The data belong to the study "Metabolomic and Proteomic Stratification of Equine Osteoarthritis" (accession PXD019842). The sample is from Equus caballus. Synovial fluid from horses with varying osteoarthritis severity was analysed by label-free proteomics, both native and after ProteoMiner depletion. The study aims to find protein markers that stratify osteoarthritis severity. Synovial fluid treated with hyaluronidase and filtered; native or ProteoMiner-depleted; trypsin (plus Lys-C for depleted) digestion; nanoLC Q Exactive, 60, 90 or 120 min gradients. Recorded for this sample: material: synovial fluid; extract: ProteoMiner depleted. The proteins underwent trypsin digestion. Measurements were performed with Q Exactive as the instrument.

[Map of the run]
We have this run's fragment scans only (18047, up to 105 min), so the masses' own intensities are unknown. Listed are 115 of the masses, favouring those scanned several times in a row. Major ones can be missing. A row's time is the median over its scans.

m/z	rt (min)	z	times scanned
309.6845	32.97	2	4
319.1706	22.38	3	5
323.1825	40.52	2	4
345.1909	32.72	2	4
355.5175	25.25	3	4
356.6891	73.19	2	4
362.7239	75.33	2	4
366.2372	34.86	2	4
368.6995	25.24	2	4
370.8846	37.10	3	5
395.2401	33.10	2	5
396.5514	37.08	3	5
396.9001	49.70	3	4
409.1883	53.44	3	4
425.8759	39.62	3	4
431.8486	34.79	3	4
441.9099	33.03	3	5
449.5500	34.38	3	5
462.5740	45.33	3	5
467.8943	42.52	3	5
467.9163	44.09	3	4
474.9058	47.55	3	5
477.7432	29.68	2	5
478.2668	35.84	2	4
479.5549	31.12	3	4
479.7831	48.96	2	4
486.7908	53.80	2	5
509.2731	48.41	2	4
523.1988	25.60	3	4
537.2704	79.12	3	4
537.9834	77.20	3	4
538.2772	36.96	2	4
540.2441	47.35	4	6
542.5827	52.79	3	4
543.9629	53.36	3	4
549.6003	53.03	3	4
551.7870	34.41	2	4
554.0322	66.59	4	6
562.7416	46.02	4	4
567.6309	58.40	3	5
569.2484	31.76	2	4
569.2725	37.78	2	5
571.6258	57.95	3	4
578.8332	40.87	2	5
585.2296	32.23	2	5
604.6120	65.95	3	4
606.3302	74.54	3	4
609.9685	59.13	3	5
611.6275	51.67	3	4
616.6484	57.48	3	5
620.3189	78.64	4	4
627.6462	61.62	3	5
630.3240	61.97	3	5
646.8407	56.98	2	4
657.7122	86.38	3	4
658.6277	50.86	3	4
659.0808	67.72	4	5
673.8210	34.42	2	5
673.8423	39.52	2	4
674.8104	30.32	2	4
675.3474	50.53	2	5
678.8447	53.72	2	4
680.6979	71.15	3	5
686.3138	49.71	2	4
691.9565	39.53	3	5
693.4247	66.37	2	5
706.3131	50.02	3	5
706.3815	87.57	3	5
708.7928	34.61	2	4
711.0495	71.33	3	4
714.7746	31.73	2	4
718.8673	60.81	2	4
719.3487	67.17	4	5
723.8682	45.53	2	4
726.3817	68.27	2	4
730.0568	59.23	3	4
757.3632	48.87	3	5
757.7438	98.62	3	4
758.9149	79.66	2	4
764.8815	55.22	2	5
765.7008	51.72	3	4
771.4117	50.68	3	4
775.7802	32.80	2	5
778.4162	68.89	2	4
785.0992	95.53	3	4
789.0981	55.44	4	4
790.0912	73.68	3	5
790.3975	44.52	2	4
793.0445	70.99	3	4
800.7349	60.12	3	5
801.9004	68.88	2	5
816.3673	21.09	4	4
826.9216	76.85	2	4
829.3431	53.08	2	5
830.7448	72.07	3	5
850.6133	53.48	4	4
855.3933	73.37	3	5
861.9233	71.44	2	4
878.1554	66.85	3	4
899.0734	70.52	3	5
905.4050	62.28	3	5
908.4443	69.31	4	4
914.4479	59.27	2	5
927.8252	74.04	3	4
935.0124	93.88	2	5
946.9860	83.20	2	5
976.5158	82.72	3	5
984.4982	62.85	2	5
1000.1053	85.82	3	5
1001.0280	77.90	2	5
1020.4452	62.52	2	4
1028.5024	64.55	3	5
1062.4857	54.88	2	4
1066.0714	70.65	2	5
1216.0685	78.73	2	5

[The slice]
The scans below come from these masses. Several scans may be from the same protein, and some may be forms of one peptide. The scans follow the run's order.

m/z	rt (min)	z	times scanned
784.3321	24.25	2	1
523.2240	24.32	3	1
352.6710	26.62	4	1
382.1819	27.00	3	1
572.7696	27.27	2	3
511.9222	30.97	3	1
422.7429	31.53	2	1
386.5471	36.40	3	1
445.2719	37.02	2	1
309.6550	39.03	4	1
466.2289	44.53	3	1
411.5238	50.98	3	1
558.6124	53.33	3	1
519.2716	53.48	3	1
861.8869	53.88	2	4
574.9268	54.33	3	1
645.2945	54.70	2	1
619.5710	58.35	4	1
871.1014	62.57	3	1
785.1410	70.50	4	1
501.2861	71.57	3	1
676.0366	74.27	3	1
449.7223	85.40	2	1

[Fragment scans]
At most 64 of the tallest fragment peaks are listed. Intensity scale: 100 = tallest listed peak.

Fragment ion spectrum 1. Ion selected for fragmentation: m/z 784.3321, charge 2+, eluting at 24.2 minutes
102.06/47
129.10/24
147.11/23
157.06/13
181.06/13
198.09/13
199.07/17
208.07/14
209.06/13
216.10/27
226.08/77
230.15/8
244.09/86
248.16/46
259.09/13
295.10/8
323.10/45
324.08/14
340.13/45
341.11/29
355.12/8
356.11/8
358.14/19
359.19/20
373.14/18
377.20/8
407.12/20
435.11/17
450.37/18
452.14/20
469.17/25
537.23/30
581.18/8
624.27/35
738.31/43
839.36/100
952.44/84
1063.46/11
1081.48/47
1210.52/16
Assigned peaks: y(7) (839.36); b(2) (244.09); y(8) (952.44); b(2)-H2O (226.08); y(9) (1081.48); a(1) (102.06); y(2) (248.16); b(3)-H2O (340.13); y(6) (738.31); y(5) (624.27); y(4) (537.23); b(3)-NH3 (341.11); a(2) (216.10); b(4)-H2O (469.17); y(1)-H2O (129.10); y(1) (147.11); y(3)-H2O (359.19); b(3) (358.14); internal-NEE (373.14); y(10) (1210.52); internal-EE (259.09); y(9)-H2O (1063.46); internal-NEE-H2O (355.12); y(3) (377.20); y(2)-H2O (230.15)
Top hit: ENNEELTNSC[+57.0215]ETK
Certainty: almost certain, 99%
Source protein: Thiol proteinase inhibitor (KNG1, A0A5F5PUE2)

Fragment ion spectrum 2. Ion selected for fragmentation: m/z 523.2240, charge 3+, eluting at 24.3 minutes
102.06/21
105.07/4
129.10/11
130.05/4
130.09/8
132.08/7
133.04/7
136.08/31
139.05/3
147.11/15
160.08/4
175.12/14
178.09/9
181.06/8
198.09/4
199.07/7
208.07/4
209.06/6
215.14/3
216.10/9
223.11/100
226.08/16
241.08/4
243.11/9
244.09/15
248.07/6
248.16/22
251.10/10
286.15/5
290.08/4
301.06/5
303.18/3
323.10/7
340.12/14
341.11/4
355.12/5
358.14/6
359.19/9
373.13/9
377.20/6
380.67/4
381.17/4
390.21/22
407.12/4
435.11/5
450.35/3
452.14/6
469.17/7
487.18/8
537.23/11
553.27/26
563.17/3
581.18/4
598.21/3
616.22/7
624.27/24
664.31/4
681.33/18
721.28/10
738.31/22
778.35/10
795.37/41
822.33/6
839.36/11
Same neutral mass as scan 1, at another charge and at about the same time. Recurring here: that scan's b(3), y(1), y(2), y(3), y(4), y(5), y(6) and y(7).
Assigned peaks: y(5) (624.27); y(2) (248.16); y(6) (738.31); a(1) (102.06); b(2)-H2O (226.08); y(1) (147.11); b(2) (244.09); b(3)-H2O (340.12); y(1)-H2O (129.10); y(7) (839.36); y(4) (537.23); y(6)-NH3 (721.28); a(2) (216.10); y(3)-H2O (359.19); internal-NEE (373.13); y(1)-NH3 (130.09); b(4) (487.18); b(4)-H2O (469.17); b(5) (616.22); C(cam) immonium (133.04); y(7)-NH3 (822.33); b(3) (358.14); y(3) (377.20); internal-NEE-H2O (355.12); b(3)-NH3 (341.11); b(5)-H2O (598.21)
Top hit: ENNEELTNSC[+57.0215]ETK
Certainty: almost certain, 99%
Source protein: Thiol proteinase inhibitor (KNG1, A0A5F5PUE2)

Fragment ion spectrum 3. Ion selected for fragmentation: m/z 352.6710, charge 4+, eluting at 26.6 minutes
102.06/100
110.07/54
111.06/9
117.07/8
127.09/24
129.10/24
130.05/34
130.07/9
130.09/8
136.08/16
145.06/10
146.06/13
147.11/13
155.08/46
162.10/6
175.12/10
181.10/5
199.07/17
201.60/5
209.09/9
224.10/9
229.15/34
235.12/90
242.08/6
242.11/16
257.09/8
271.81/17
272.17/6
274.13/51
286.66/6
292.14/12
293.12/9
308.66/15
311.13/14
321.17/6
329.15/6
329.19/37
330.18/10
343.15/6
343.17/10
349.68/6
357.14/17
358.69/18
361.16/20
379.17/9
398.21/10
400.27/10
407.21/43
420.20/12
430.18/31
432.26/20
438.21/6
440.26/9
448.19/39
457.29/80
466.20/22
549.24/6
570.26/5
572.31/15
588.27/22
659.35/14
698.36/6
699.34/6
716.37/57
Assigned peaks: E immonium (102.06); b(2) (235.12); y(4) (457.29); y(7) (716.37); H immonium (110.07); b(3)-H2O (274.13); internal-PG (155.08); y(8)²⁺ (407.21); b(5)-H2O (448.19); y(4)²⁺ (229.15); internal-PG-CO (127.09); y(1)-H2O (129.10); b(5) (466.20); b(4)-H2O (361.16); y(7)²⁺ (358.69); y(8)³⁺ (271.81); internal-PGSD (357.14); internal-PGS (242.11); y(5) (572.31); y(6) (659.35); y(1) (147.11); b(3) (292.14); y(3) (400.27); internal-GS (145.06); y(6)²⁺ (330.18); y(8)-H2O²⁺ (398.21); b(4) (379.17); y(4)-NH3 (440.26); internal-PGS-H2O (224.10); internal-GS-CO (117.07); y(1)-NH3 (130.09); y(7)-H2O (698.36); y(7)-NH3 (699.34); y(6)-H2O²⁺ (321.17); internal-PGSS (329.15); y(5)²⁺ (286.66); a(5) (438.21); y(7)-H2O²⁺ (349.68)
Top hit: HPGSSEPGSDGPRK
Certainty: almost certain, 99%
Source protein: Fibrinogen alpha chain (FGA, A0A3Q2HTG2)

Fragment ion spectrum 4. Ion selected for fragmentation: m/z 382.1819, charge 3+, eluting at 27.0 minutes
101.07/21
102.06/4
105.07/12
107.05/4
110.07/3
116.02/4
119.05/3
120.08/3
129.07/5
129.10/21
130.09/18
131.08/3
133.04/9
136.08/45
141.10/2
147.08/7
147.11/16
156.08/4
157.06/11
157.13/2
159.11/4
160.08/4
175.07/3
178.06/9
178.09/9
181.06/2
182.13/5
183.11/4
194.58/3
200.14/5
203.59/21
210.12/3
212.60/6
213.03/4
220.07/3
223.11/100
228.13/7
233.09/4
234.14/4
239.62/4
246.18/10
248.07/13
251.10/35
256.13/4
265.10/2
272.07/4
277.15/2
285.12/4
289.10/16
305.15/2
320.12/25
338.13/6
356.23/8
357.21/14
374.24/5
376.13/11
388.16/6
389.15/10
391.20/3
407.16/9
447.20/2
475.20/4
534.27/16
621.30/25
Assigned peaks: a(2) (223.11); Y immonium (136.08); b(2) (251.10); y(5) (621.30); b(3)-H2O (320.12); Q immonium (101.07); y(1)-H2O (129.10); y(1)-NH3 (130.09); y(1) (147.11); y(4) (534.27); internal-C[+57.0215]Q (289.10); y(3)-NH3 (357.21); internal-SC[+57.0215] (248.07); internal-SC[+57.0215]Q (376.13); internal-SS-H2O (157.06); y(2) (246.18); C(cam) immonium (133.04); b(4)-H2O (407.16); y(3)-H2O (356.23); internal-SS-CO (147.08); internal-QV (228.13); internal-C[+57.0215]QV (388.16); b(3) (338.13); y(3) (374.24); internal-QV-CO (200.14); b(2)-H2O (233.09); internal-VSC[+57.0215]Q (475.20); internal-SC[+57.0215]-CO (220.07); internal-SS (175.07)
Top hit: SYSSVSC[+57.0215]QVK
Certainty: almost certain, 99%
Source protein: Immmunoglobulin lambda light chain variable region (IGL, A0A0A1E470)

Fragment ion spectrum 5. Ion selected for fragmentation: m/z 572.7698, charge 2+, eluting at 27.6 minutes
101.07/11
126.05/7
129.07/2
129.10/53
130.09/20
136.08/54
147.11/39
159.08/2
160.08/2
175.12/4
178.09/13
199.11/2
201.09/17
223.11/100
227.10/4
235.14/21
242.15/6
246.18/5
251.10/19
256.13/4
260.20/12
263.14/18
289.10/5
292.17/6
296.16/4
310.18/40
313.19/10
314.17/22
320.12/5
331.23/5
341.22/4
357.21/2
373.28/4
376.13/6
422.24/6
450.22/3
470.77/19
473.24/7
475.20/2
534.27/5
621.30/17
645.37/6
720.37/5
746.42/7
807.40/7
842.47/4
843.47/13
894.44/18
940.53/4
Same neutral mass as scan 4, in a different charge state. Shared peaks include scan 4's b(2), y(1), y(2), y(4) and y(5).
Assigned peaks: a(2) (223.11); Y immonium (136.08); y(1)-H2O (129.10); y(1) (147.11); y(1)-NH3 (130.09); b(2) (251.10); y(8) (894.44); y(5) (621.30); Q immonium (101.07); y(7) (807.40); internal-SC[+57.0215]Q (376.13); y(4) (534.27); y(6) (720.37); internal-C[+57.0215]Q (289.10); y(2) (246.18); b(3)-H2O (320.12); internal-VSC[+57.0215]Q (475.20); y(3)-NH3 (357.21)
Top hit: SYSSVSC[+57.0215]QVK
Certainty: almost certain, 99%
Source protein: Immmunoglobulin lambda light chain variable region (IGL, A0A0A1E470)

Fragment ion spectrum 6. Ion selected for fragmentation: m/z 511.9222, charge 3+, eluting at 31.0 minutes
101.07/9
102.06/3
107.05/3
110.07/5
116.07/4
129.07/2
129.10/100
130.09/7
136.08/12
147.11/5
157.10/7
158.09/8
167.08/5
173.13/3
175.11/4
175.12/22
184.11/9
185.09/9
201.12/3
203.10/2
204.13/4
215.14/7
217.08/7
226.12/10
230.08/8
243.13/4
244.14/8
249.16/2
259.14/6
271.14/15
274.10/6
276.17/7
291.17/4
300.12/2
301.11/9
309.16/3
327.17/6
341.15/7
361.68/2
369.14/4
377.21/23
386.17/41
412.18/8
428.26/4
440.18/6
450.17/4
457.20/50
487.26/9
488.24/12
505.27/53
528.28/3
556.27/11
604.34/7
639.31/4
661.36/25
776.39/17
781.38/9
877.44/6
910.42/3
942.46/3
Assigned peaks: a(1) (129.10); y(4) (505.27); b(4) (457.20); b(3) (386.17); y(6) (661.36); y(3) (377.21); y(1) (175.12); y(7) (776.39); b(2) (271.14); y(4)-NH3 (488.24); b(5) (556.27); internal-NDA (301.11); internal-TT-H2O (185.09); Q immonium (101.07); y(4)-H2O (487.26); internal-ND (230.08); y(1)-NH3 (158.09); y(4)-H2O²⁺ (244.14); y(2) (276.17); internal-TD (217.08); y(5) (604.34); b(1) (157.10); b(4)-NH3 (440.18); y(2)-NH3 (259.14); y(8) (877.44); internal-TDG (274.10); internal-TT-CO (175.11); b(3)-NH3 (369.14); b(6)-H2O (639.31); a(5) (528.28); internal-VT-CO (173.13); internal-VT (201.12); internal-TT (203.10)
Top hit: [+57.0215]-VNDAVTTDGVQTTR
Certainty: highly likely, 90%
Source protein: Immmunoglobulin lambda light chain variable region (IGL, A0A0A1E470)

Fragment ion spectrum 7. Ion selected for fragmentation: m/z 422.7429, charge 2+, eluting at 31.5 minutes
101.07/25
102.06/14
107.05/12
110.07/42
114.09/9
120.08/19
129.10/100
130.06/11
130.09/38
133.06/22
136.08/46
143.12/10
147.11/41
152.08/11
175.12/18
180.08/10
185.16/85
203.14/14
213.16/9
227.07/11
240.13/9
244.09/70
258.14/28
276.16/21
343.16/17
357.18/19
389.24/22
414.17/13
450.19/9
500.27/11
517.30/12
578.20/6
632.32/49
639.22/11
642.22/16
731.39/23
Assigned peaks: y(1)-H2O (129.10); a(2) (185.16); y(5) (632.32); y(1) (147.11); y(1)-NH3 (130.09); y(2)-H2O (258.14); Q immonium (101.07); y(6) (731.39); y(3) (389.24); y(2) (276.16); internal-DQL (357.18); internal-VDQ (343.16); E immonium (102.06); y(4) (517.30); y(4)-NH3 (500.27); b(2) (213.16)
Top hit: LVDQLEK
Certainty: almost certain, 99%
Source protein: Serpin family D member 1 (SERPIND1, F7BM31)

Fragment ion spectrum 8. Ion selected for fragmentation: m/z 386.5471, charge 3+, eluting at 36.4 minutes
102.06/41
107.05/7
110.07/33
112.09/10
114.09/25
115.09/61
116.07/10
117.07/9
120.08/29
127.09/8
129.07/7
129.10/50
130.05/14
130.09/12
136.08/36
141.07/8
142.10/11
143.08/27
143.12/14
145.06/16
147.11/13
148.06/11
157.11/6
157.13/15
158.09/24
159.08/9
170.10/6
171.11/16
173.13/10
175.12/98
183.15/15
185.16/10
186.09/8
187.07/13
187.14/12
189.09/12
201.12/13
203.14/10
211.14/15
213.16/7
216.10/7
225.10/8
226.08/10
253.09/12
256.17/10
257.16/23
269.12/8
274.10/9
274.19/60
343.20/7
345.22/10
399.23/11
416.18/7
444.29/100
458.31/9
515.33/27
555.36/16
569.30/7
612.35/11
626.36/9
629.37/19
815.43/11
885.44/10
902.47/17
Assigned peaks: y(4) (444.29); y(1) (175.12); a(2) (115.09); y(2) (274.19); E immonium (102.06); y(5) (515.33); b(2) (143.08); y(1)-NH3 (158.09); y(2)-NH3 (257.16); y(6) (629.37); y(9) (902.47); internal-GL (171.11); internal-SG (145.06); internal-GL-CO (143.12); internal-GE (187.07); internal-IS (201.12); y(8) (815.43); y(6)-NH3 (612.35); y(9)-NH3 (885.44); R-NH3 immonium (112.09); b(3) (256.17); internal-IS-CO (173.13); internal-LV-CO (185.16); internal-SGE (274.10); internal-GE-CO (159.08); internal-SG-CO (117.07); internal-NA (186.09); b(4) (343.20); internal-LV (213.16); internal-AG (129.07); y(1)-H2O (157.11)
Top hit: AAISGENAGLVR
Certainty: almost certain, 99%
Source protein: Inter-alpha-trypsin inhibitor heavy chain H1 (ITIH1, A0A9L0S1S1)

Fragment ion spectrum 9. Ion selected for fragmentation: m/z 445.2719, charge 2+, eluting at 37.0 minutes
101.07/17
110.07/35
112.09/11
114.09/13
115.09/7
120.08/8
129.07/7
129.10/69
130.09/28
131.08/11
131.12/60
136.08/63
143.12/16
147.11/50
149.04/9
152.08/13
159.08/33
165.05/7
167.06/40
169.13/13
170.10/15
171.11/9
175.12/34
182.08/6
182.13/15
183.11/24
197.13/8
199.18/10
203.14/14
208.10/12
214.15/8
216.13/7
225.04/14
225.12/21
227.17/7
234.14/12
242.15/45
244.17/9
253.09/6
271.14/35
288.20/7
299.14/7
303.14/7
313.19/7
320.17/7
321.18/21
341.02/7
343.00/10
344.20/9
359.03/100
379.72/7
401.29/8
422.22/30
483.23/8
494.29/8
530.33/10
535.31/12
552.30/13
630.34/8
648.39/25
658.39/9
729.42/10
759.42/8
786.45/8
Assigned peaks: y(1)-H2O (129.10); y(1) (147.11); b(2) (242.15); y(4) (422.22); y(1)-NH3 (130.09); y(6) (648.39); b(2)-NH3 (225.12); y(3) (321.18); Q immonium (101.07); y(5) (535.31); y(2) (234.14); a(2) (214.15); y(7)-NH3 (759.42); y(2)-H2O (216.13); y(7)-H2O²⁺ (379.72)
Top hit: LQLITSSK
Certainty: almost certain, 99%
Source protein: Multiple inositol polyphosphate phosphatase 1 (MINPP1, A0A9L0TIY7)

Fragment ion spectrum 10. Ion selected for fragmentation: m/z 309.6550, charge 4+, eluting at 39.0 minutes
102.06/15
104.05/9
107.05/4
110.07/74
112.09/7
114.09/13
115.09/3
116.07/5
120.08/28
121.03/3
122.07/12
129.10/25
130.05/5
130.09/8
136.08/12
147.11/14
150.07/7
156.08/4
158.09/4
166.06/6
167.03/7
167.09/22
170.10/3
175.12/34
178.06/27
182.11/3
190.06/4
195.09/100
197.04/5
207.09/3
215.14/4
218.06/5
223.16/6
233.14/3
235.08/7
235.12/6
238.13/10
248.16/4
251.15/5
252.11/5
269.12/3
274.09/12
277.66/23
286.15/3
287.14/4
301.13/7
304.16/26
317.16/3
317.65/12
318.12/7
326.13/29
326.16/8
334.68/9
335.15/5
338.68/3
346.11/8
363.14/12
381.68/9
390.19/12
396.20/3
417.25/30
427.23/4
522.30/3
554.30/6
Assigned peaks: b(2) (195.09); H immonium (110.07); y(1) (175.12); y(3) (417.25); b(3) (326.13); y(2) (304.16); y(4)²⁺ (277.66); a(2) (167.09); E immonium (102.06); y(6)-H2O²⁺ (390.19); y(5)²⁺ (334.68); M immonium (104.05); y(5)-NH3²⁺ (326.16); R-NH3 immonium (112.09); internal-HI-CO (223.16); y(4) (554.30); internal-HI (251.15); internal-NH (252.11); y(1)-NH3 (158.09); y(2)-NH3 (287.14); y(2)-H2O (286.15)
Top hit: GHMLENHIER
Certainty: almost certain, 99%
Source protein: Inter-alpha-trypsin inhibitor heavy chain H1 (ITIH1, A0A9L0S1S1)

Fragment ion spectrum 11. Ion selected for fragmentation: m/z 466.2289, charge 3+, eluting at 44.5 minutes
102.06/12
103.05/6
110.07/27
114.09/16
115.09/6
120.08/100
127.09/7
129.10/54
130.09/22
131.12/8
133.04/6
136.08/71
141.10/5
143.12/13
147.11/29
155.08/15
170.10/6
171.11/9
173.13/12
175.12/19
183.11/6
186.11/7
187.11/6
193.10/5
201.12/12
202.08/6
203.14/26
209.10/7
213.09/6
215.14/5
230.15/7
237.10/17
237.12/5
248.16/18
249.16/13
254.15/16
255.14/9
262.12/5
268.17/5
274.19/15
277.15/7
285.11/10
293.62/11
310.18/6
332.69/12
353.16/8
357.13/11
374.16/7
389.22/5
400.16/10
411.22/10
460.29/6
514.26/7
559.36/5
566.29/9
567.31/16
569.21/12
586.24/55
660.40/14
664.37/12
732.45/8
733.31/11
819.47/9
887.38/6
Assigned peaks: F immonium (120.08); Y immonium (136.08); b(5) (586.24); y(1)-H2O (129.10); y(1) (147.11); y(1)-NH3 (130.09); y(2) (248.16); internal-PGV (254.15); y(5) (567.31); internal-PG (155.08); y(6) (664.37); y(6)²⁺ (332.69); b(5)-NH3 (569.21); b(3)-NH3 (357.13); b(5)²⁺ (293.62); b(6) (733.31); b(5)-NH3²⁺ (285.11); y(3) (411.22); internal-PG-CO (127.09); b(3) (374.16); y(2)-H2O (230.15); a(1) (133.04); internal-PD (213.09); b(8) (887.38)
Top hit: C[+57.0215]GRPDFPGVYTK
Certainty: almost certain, 99%
Source protein: Complement factor I (CFI, A0A9L0RE17)

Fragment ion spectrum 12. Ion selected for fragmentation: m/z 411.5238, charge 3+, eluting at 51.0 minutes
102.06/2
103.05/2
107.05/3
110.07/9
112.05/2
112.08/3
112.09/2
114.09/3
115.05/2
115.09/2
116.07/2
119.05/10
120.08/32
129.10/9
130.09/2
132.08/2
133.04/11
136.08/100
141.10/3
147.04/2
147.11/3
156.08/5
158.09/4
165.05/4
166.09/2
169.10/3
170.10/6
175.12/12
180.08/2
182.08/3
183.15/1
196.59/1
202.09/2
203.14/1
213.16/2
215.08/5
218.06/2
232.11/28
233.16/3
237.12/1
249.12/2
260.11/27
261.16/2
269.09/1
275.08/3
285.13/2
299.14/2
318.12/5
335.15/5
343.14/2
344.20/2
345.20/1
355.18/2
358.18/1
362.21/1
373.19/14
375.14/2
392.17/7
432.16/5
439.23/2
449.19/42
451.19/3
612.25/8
Assigned peaks: Y immonium (136.08); y(4) (449.19); F immonium (120.08); a(2) (232.11); b(2) (260.11); b(3) (373.19); y(1) (175.12); a(1) (133.04); y(5) (612.25); y(3) (392.17); y(2) (335.15); y(4)-NH3 (432.16); y(2)-NH3 (318.12); y(1)-NH3 (158.09); internal-GGC[+57.0215] (275.08); internal-LF-CO (233.16); R-NH3 immonium (112.09); internal-LF (261.16); internal-GC[+57.0215] (218.06); internal-FT (249.12); internal-LFT-H2O (344.20); y(3)-NH3 (375.14); b(3)-H2O (355.18); internal-GG (115.05); internal-VL (213.16); y(9)³⁺ (358.18); internal-LFT (362.21); y(3)²⁺ (196.59); a(3) (345.20)
Top hit: C[+57.0215]VLFTYGGC[+57.0215]R
Certainty: almost certain, 99%
Source protein: Protein AMBP (AMBP, A0A5F5PEG5)

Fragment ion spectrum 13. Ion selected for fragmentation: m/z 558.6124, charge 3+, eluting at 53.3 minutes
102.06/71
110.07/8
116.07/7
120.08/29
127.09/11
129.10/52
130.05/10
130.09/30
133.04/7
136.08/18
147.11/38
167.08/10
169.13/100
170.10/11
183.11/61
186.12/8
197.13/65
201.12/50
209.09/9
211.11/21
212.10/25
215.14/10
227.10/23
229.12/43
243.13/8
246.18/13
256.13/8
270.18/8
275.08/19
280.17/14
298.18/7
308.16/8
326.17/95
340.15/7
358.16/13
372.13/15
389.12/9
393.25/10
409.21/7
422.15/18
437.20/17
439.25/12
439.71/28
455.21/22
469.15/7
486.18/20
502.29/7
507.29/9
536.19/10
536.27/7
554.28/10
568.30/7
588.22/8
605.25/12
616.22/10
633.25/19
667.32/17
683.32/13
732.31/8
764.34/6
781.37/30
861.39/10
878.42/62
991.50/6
Assigned peaks: internal-VEP (326.17); a(1) (102.06); y(3)²⁺ (197.13); y(7) (878.42); y(1)-H2O (129.10); a(2) (201.12); b(2) (229.12); y(1) (147.11); y(1)-NH3 (130.09); y(6) (781.37); F immonium (120.08); y(7)²⁺ (439.71); internal-PN (212.10); internal-EP (227.10); b(4) (455.21); b(2)-H2O (211.11); internal-PNC[+57.0215]N (486.18); internal-PNC[+57.0215]NF (633.25); internal-NC[+57.0215] (275.08); internal-C[+57.0215]NF (422.15); b(4)-H2O (437.20); y(5) (667.32); internal-PNC[+57.0215] (372.13); b(3) (358.16); y(2) (246.18); b(6) (683.32); internal-PVEL (439.25); y(3) (393.25); b(5) (554.28); internal-EL-CO (215.14); internal-NC[+57.0215]NF (536.19); y(7)-NH3 (861.39); y(4) (507.29); internal-EP-H2O (209.09); internal-NC[+57.0215]N (389.12); internal-PNC[+57.0215]NFV (732.31); internal-VEP-H2O (308.16); internal-EL (243.13); C(cam) immonium (133.04); b(5)-H2O (536.27); b(3)-H2O (340.15); y(8) (991.50); y(6)-NH3 (764.34)
Top hit: EVEPVELPNC[+57.0215]NFVK
Certainty: almost certain, 99%
Source protein: Paraoxonase (PON1, A0A9L0T0M3)

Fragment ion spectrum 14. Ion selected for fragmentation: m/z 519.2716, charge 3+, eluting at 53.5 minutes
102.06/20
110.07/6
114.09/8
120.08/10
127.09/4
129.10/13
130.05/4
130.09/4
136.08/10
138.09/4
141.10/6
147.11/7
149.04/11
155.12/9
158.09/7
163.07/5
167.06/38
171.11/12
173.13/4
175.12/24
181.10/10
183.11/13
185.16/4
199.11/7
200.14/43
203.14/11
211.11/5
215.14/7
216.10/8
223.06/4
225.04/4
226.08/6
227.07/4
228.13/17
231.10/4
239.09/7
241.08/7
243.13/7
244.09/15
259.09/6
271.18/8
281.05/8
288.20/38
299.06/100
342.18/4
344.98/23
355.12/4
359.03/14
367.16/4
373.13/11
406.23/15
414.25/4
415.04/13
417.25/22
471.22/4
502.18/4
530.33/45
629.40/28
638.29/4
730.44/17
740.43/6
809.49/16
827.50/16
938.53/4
Assigned peaks: y(4) (530.33); a(2) (200.14); y(2) (288.20); y(5) (629.40); y(1) (175.12); y(3) (417.25); E immonium (102.06); y(6) (730.44); b(2) (228.13); y(7) (827.50); y(7)-H2O (809.49); internal-NEE (373.13); y(2)-NH3 (271.18); y(1)-NH3 (158.09); b(2)-NH3 (211.11); internal-NEE-H2O (355.12); y(8)-H2O (938.53); b(3) (342.18); b(4) (471.22); internal-NEEE (502.18); y(7)²⁺ (414.25)
Top hit: NLNEEEPTVLELR
Certainty: almost certain, 99%
Source protein: Paraoxonase (PON1, A0A9L0T0M3)

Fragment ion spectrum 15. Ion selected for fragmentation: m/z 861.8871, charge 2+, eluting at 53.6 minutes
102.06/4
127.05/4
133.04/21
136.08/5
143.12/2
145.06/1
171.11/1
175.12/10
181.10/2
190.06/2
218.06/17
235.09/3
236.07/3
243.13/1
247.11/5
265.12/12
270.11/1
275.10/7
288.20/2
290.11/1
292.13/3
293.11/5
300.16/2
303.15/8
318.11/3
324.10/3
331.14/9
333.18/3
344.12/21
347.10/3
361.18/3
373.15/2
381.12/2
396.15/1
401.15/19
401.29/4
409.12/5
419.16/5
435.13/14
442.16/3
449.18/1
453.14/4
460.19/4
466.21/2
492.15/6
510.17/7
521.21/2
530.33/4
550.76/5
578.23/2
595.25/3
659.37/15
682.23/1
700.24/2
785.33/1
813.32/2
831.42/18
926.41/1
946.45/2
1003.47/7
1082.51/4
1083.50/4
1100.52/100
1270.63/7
Assigned peaks: y(10) (1100.52); C(cam) immonium (133.04); y(7) (831.42); internal-C[+57.0215]G (218.06); y(5) (659.37); b(3)-H2O (435.13); a(2) (265.12); y(1) (175.12); internal-C[+57.0215]GI (331.14); b(2)-H2O (275.10); y(12) (1270.63); y(9) (1003.47); b(4) (510.17); b(4)-H2O (492.15); y(10)²⁺ (550.76); Y immonium (136.08); b(2) (293.11); y(3) (401.29); b(3) (453.14); a(1) (102.06); y(10)-NH3 (1083.50); y(4) (530.33); y(10)-H2O (1082.51); internal-PGDGD (442.16); internal-YC[+57.0215] (324.10); internal-YC[+57.0215]G (381.12); y(8) (946.45); y(2) (288.20); internal-C[+57.0215]G-CO (190.06); internal-GI-CO (143.12); internal-PGD (270.11); internal-GI (171.11); internal-EL (243.13)
Top hit: EYC[+57.0215]GIPGDGDEELLR
Certainty: almost certain, 99%
Source protein: Protein AMBP (AMBP, A0A5F5PEG5)

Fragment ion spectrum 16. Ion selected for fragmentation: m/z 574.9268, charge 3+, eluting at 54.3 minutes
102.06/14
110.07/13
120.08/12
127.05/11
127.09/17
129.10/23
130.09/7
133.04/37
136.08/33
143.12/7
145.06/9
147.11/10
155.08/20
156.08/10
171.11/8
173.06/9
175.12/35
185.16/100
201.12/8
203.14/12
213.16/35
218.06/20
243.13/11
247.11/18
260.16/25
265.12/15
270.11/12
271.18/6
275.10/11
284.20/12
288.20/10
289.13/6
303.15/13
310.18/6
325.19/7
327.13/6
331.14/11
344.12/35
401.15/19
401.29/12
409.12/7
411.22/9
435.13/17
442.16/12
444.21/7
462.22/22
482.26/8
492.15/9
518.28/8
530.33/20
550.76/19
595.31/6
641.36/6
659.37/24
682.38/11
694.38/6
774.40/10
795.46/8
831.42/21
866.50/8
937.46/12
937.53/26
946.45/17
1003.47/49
The same neutral mass as scan 15, at another charge. Shared peaks include scan 15's y(2), y(3), y(4), y(5), y(7), y(8), y(9) and y(10)²⁺.
Assigned peaks: y(9) (1003.47); C(cam) immonium (133.04); y(1) (175.12); Y immonium (136.08); y(5) (659.37); y(7) (831.42); y(4) (530.33); y(10)²⁺ (550.76); b(3)-H2O (435.13); y(8) (946.45); a(2) (265.12); a(1) (102.06); y(3) (401.29); internal-PGDGD (442.16); internal-PGD (270.11); b(2)-H2O (275.10); internal-C[+57.0215]GI (331.14); y(6) (774.40); y(2) (288.20); b(4)-H2O (492.15); internal-GIPG (325.19); y(2)-NH3 (271.18); internal-PGDG (327.13); y(5)-H2O (641.36)
Top hit: EYC[+57.0215]GIPGDGDEELLR
Certainty: almost certain, 99%
Source protein: Protein AMBP (AMBP, A0A5F5PEG5)
Likely also present: IVAALSIATYK, 2+, precursor 575.35. Ions: y(1) (147.11); b(2) (213.16); b(3) (284.20); y(2) (310.18); y(3) (411.22); y(4) (482.26); y(6) (682.38); y(7) (795.46); y(8) (866.50); y(9) (937.53)

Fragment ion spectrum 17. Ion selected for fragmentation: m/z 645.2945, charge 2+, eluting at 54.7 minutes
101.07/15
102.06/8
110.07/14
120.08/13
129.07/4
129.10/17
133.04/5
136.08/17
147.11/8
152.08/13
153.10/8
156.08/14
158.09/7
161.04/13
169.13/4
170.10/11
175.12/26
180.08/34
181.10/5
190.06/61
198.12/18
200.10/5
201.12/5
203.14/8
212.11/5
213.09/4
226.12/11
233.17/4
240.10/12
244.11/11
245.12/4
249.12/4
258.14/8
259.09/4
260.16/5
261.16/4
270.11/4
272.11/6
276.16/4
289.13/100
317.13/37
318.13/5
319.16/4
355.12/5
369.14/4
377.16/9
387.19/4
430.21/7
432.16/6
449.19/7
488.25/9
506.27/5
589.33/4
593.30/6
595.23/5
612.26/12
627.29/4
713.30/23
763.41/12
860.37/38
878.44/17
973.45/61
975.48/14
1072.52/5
Compared with scan 12, this peptide measures about 57.02 Da heavier. Shared peaks include that scan's y(1), y(4) and y(5). Moved by the same mass: scan 12's b(2) to 317.13, b(3) to 430.21.
Assigned peaks: a(2) (289.13); a(1) (190.06); y(8) (973.45); y(7) (860.37); b(2) (317.13); y(1) (175.12); y(6) (713.30); Y immonium (136.08); F immonium (120.08); y(5) (612.26); y(4) (449.19); y(1)-NH3 (158.09); b(3) (430.21); y(4)-NH3 (432.16); y(5)-NH3 (595.23); C(cam) immonium (133.04); y(9) (1072.52); y(2)-NH3 (318.13); internal-LF (261.16); internal-FT (249.12); internal-LF-CO (233.17)
Top hit: [+57.0215]-C[+57.0215]VLFTYGGC[+57.0215]R
Certainty: more likely than not, 75%
Source protein: Protein AMBP (AMBP, A0A5F5PEG5), if the peptide is right

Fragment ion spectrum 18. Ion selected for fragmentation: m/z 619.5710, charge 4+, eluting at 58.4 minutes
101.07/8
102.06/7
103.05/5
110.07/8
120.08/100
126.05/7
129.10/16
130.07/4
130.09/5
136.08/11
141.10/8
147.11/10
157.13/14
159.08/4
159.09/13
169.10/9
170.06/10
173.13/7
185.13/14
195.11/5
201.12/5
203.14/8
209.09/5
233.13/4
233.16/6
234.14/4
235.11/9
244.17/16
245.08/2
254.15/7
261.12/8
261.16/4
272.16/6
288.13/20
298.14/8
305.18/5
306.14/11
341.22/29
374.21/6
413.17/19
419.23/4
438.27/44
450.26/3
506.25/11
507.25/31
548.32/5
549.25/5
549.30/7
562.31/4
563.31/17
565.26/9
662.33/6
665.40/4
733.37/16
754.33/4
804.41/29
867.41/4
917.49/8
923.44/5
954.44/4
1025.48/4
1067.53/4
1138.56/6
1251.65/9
Assigned peaks: F immonium (120.08); y(4) (438.27); y(3) (341.22); internal-PAED (413.17); y(1)-H2O (129.10); y(2) (244.17); a(2) (157.13); b(2) (185.13); y(1) (147.11); internal-PA (169.10); b(11) (1251.65); Q immonium (101.07); internal-PA-CO (141.10); H immonium (110.07); internal-PAE (298.14); b(3)-H2O (254.15); internal-SL-CO (173.13); y(5)-NH3 (549.30); E immonium (102.06); b(3) (272.16); b(10) (1138.56); internal-SL (201.12); internal-PP (195.11); y(1)-NH3 (130.09); b(9) (1025.48); y(6) (665.40); internal-AS (159.08); internal-ED (245.08)
Top hit: IASLTQNC[+57.0215]HIIPAEDFVQPPPK
Certainty: highly likely, 90%
Source protein: Thiol proteinase inhibitor (KNG1, A0A5F5PUE2)

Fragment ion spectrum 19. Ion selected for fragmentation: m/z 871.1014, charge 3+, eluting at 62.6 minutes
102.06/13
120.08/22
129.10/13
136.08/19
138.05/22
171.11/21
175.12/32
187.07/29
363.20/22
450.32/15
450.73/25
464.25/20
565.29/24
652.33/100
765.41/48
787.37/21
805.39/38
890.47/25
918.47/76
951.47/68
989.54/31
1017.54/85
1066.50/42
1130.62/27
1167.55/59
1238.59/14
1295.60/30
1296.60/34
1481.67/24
Assigned peaks: y(6) (652.33); b(9) (1017.54); b(8) (918.47); y(9) (951.47); y(11) (1167.55); y(7) (765.41); y(10) (1066.50); b(7) (805.39); y(13) iso1 (1296.60); y(1) (175.12); a(9) (989.54); y(13) (1295.60); internal-GE (187.07); b(10) (1130.62); a(8) (890.47); b(8)-H2O²⁺ (450.73); y(15) (1481.67); y(5) (565.29); y(3) (363.20); b(7)-H2O (787.37); internal-LG (171.11); y(4) (464.25); y(12) (1238.59); E immonium (102.06)
Top hit: DRMTISTLVLGEGATDGEISTTSTR
Certainty: almost certain, 99%
Source protein: Protein AMBP (AMBP, A0A5F5PEG5)

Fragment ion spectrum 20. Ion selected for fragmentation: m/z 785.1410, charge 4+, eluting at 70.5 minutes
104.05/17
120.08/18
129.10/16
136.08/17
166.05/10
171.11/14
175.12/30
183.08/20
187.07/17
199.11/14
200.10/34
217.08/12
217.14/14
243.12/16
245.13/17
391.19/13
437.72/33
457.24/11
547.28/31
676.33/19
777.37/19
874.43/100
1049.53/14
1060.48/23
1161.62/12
Assigned peaks: y(8) (874.43); b(2) (200.10); y(8)²⁺ (437.72); y(5) (547.28); y(1) (175.12); y(10) (1060.48); b(2)-NH3 (183.08); y(7) (777.37); y(6) (676.33); internal-IM (245.13); M immonium (104.05); internal-GE (187.07); internal-PT-CO (171.11); internal-PT (199.11); internal-IM-CO (217.14); y(3) (391.19); internal-TD (217.08); b(5) (457.24)
Top hit: AQGSLPEVSNHASILIMLTDGEPTEGVTDR
Certainty: highly likely, 90%
Source protein: Inter-alpha-trypsin inhibitor heavy chain H1 (ITIH1, A0A9L0S1S1)

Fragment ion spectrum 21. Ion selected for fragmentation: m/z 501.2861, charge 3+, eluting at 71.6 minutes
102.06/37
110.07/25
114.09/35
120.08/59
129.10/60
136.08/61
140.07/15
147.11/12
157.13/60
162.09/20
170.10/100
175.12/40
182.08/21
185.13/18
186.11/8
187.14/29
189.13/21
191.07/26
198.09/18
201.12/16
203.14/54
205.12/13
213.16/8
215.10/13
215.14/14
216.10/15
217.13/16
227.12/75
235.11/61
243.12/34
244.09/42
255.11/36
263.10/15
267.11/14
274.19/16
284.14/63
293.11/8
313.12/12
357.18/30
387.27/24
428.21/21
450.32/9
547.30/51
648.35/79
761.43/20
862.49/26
Assigned peaks: y(5) (648.35); a(2) (157.13); y(4) (547.30); y(1) (175.12); E immonium (102.06); internal-LNE (357.18); y(7) (862.49); y(3) (387.27); b(4) (428.21); y(6) (761.43); b(2) (185.13); y(2) (274.19)
Top hit: ALNELVTLTC[+57.0215]LVR
Certainty: almost certain, 99%
Source protein: Ig-like domain-containing protein (H9GZV1)

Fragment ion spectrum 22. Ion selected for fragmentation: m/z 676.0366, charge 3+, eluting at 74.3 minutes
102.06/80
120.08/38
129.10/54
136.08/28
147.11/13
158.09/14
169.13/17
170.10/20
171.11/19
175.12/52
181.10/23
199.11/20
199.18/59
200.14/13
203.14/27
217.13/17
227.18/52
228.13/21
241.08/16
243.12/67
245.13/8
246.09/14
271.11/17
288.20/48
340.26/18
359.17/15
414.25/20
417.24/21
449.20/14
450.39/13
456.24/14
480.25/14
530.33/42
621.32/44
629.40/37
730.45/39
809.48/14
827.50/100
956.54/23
Relative to scan 14, this peptide measures about 470.30 Da heavier. Shared peaks include that scan's y(1), y(2), y(3), y(4), y(5), y(6), y(7) and y(7)²⁺.
Assigned peaks: y(7) (827.50); E immonium (102.06); a(2) (199.18); y(1) (175.12); b(2) (227.18); y(2) (288.20); y(4) (530.33); y(6) (730.45); y(5) (629.40); internal-PT-H2O (181.10); y(8) (956.54); internal-NL (228.13); y(3) (417.24); y(7)²⁺ (414.25); internal-PT (199.11); internal-PT-CO (171.11); b(3) (340.26); internal-LMN (359.17); internal-MN (246.09); y(7)-H2O (809.48); y(1)-NH3 (158.09); internal-NL-CO (200.14)
Top hit: ILLMNLNEEEPTVLELR
Certainty: almost certain, 99%
Source protein: Paraoxonase (PON1, A0A9L0T0M3)

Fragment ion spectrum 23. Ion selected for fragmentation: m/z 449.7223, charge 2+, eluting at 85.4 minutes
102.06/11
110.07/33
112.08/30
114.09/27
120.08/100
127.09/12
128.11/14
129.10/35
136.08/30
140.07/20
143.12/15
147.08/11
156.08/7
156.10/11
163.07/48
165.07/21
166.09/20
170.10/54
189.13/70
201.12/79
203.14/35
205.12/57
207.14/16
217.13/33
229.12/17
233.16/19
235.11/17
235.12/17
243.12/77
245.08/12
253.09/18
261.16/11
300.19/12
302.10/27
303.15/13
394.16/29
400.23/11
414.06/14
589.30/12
Assigned peaks: -
Top hit: no confident match

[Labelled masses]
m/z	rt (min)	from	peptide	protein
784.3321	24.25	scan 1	ENNEELTNSC[+57.0215]ETK	KNG1
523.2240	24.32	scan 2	ENNEELTNSC[+57.0215]ETK	KNG1
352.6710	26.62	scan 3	HPGSSEPGSDGPRK	FGA
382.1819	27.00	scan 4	SYSSVSC[+57.0215]QVK	IGL
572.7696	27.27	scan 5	SYSSVSC[+57.0215]QVK	IGL
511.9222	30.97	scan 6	[+57.0215]-VNDAVTTDGVQTTR	IGL
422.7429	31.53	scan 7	LVDQLEK	SERPIND1
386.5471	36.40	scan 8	AAISGENAGLVR	ITIH1
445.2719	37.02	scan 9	LQLITSSK	MINPP1
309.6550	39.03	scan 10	GHMLENHIER	ITIH1
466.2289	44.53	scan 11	C[+57.0215]GRPDFPGVYTK	CFI
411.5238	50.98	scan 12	C[+57.0215]VLFTYGGC[+57.0215]R	AMBP
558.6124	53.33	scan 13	EVEPVELPNC[+57.0215]NFVK	PON1
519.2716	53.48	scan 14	NLNEEEPTVLELR	PON1
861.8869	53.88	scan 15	EYC[+57.0215]GIPGDGDEELLR	AMBP
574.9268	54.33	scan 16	EYC[+57.0215]GIPGDGDEELLR	AMBP
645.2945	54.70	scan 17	[+57.0215]-C[+57.0215]VLFTYGGC[+57.0215]R (uncertain)	AMBP, if the peptide is right
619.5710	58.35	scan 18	IASLTQNC[+57.0215]HIIPAEDFVQPPPK	KNG1
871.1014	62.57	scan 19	DRMTISTLVLGEGATDGEISTTSTR	AMBP
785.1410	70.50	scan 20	AQGSLPEVSNHASILIMLTDGEPTEGVTDR	ITIH1
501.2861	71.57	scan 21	ALNELVTLTC[+57.0215]LVR	Ig-like domain-containing protein (H9GZV1)
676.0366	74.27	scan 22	ILLMNLNEEEPTVLELR	PON1
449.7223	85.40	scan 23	unknown	-

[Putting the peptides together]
- Scans 1, 2 and 18: 2 peptides of Thiol proteinase inhibitor (KNG1, A0A5F5PUE2). These scans cover residues 243-264 and 333-345 of its 653 residues.
- Scans 4, 5 and 6: 2 peptides of Immmunoglobulin lambda light chain variable region (IGL, A0A0A1E470). These scans cover residues 175-188 and 212-221 of its 226 residues.
- Scans 8, 10 and 20: 3 peptides of Inter-alpha-trypsin inhibitor heavy chain H1 (ITIH1, A0A9L0S1S1). These scans cover residues 125-136, 383-412 and 554-563 of its 908 residues.
- Scans 12, 15, 16 and 19: 3 peptides of Protein AMBP (AMBP, A0A5F5PEG5). These scans cover residues 61-85, 312-321 and 335-349 of its 352 residues. Scan 17 may belong here too.
- Scans 13, 14 and 22: 3 peptides of Paraoxonase (PON1, A0A9L0T0M3). These scans cover residues 33-46 and 85-101 of its 355 residues.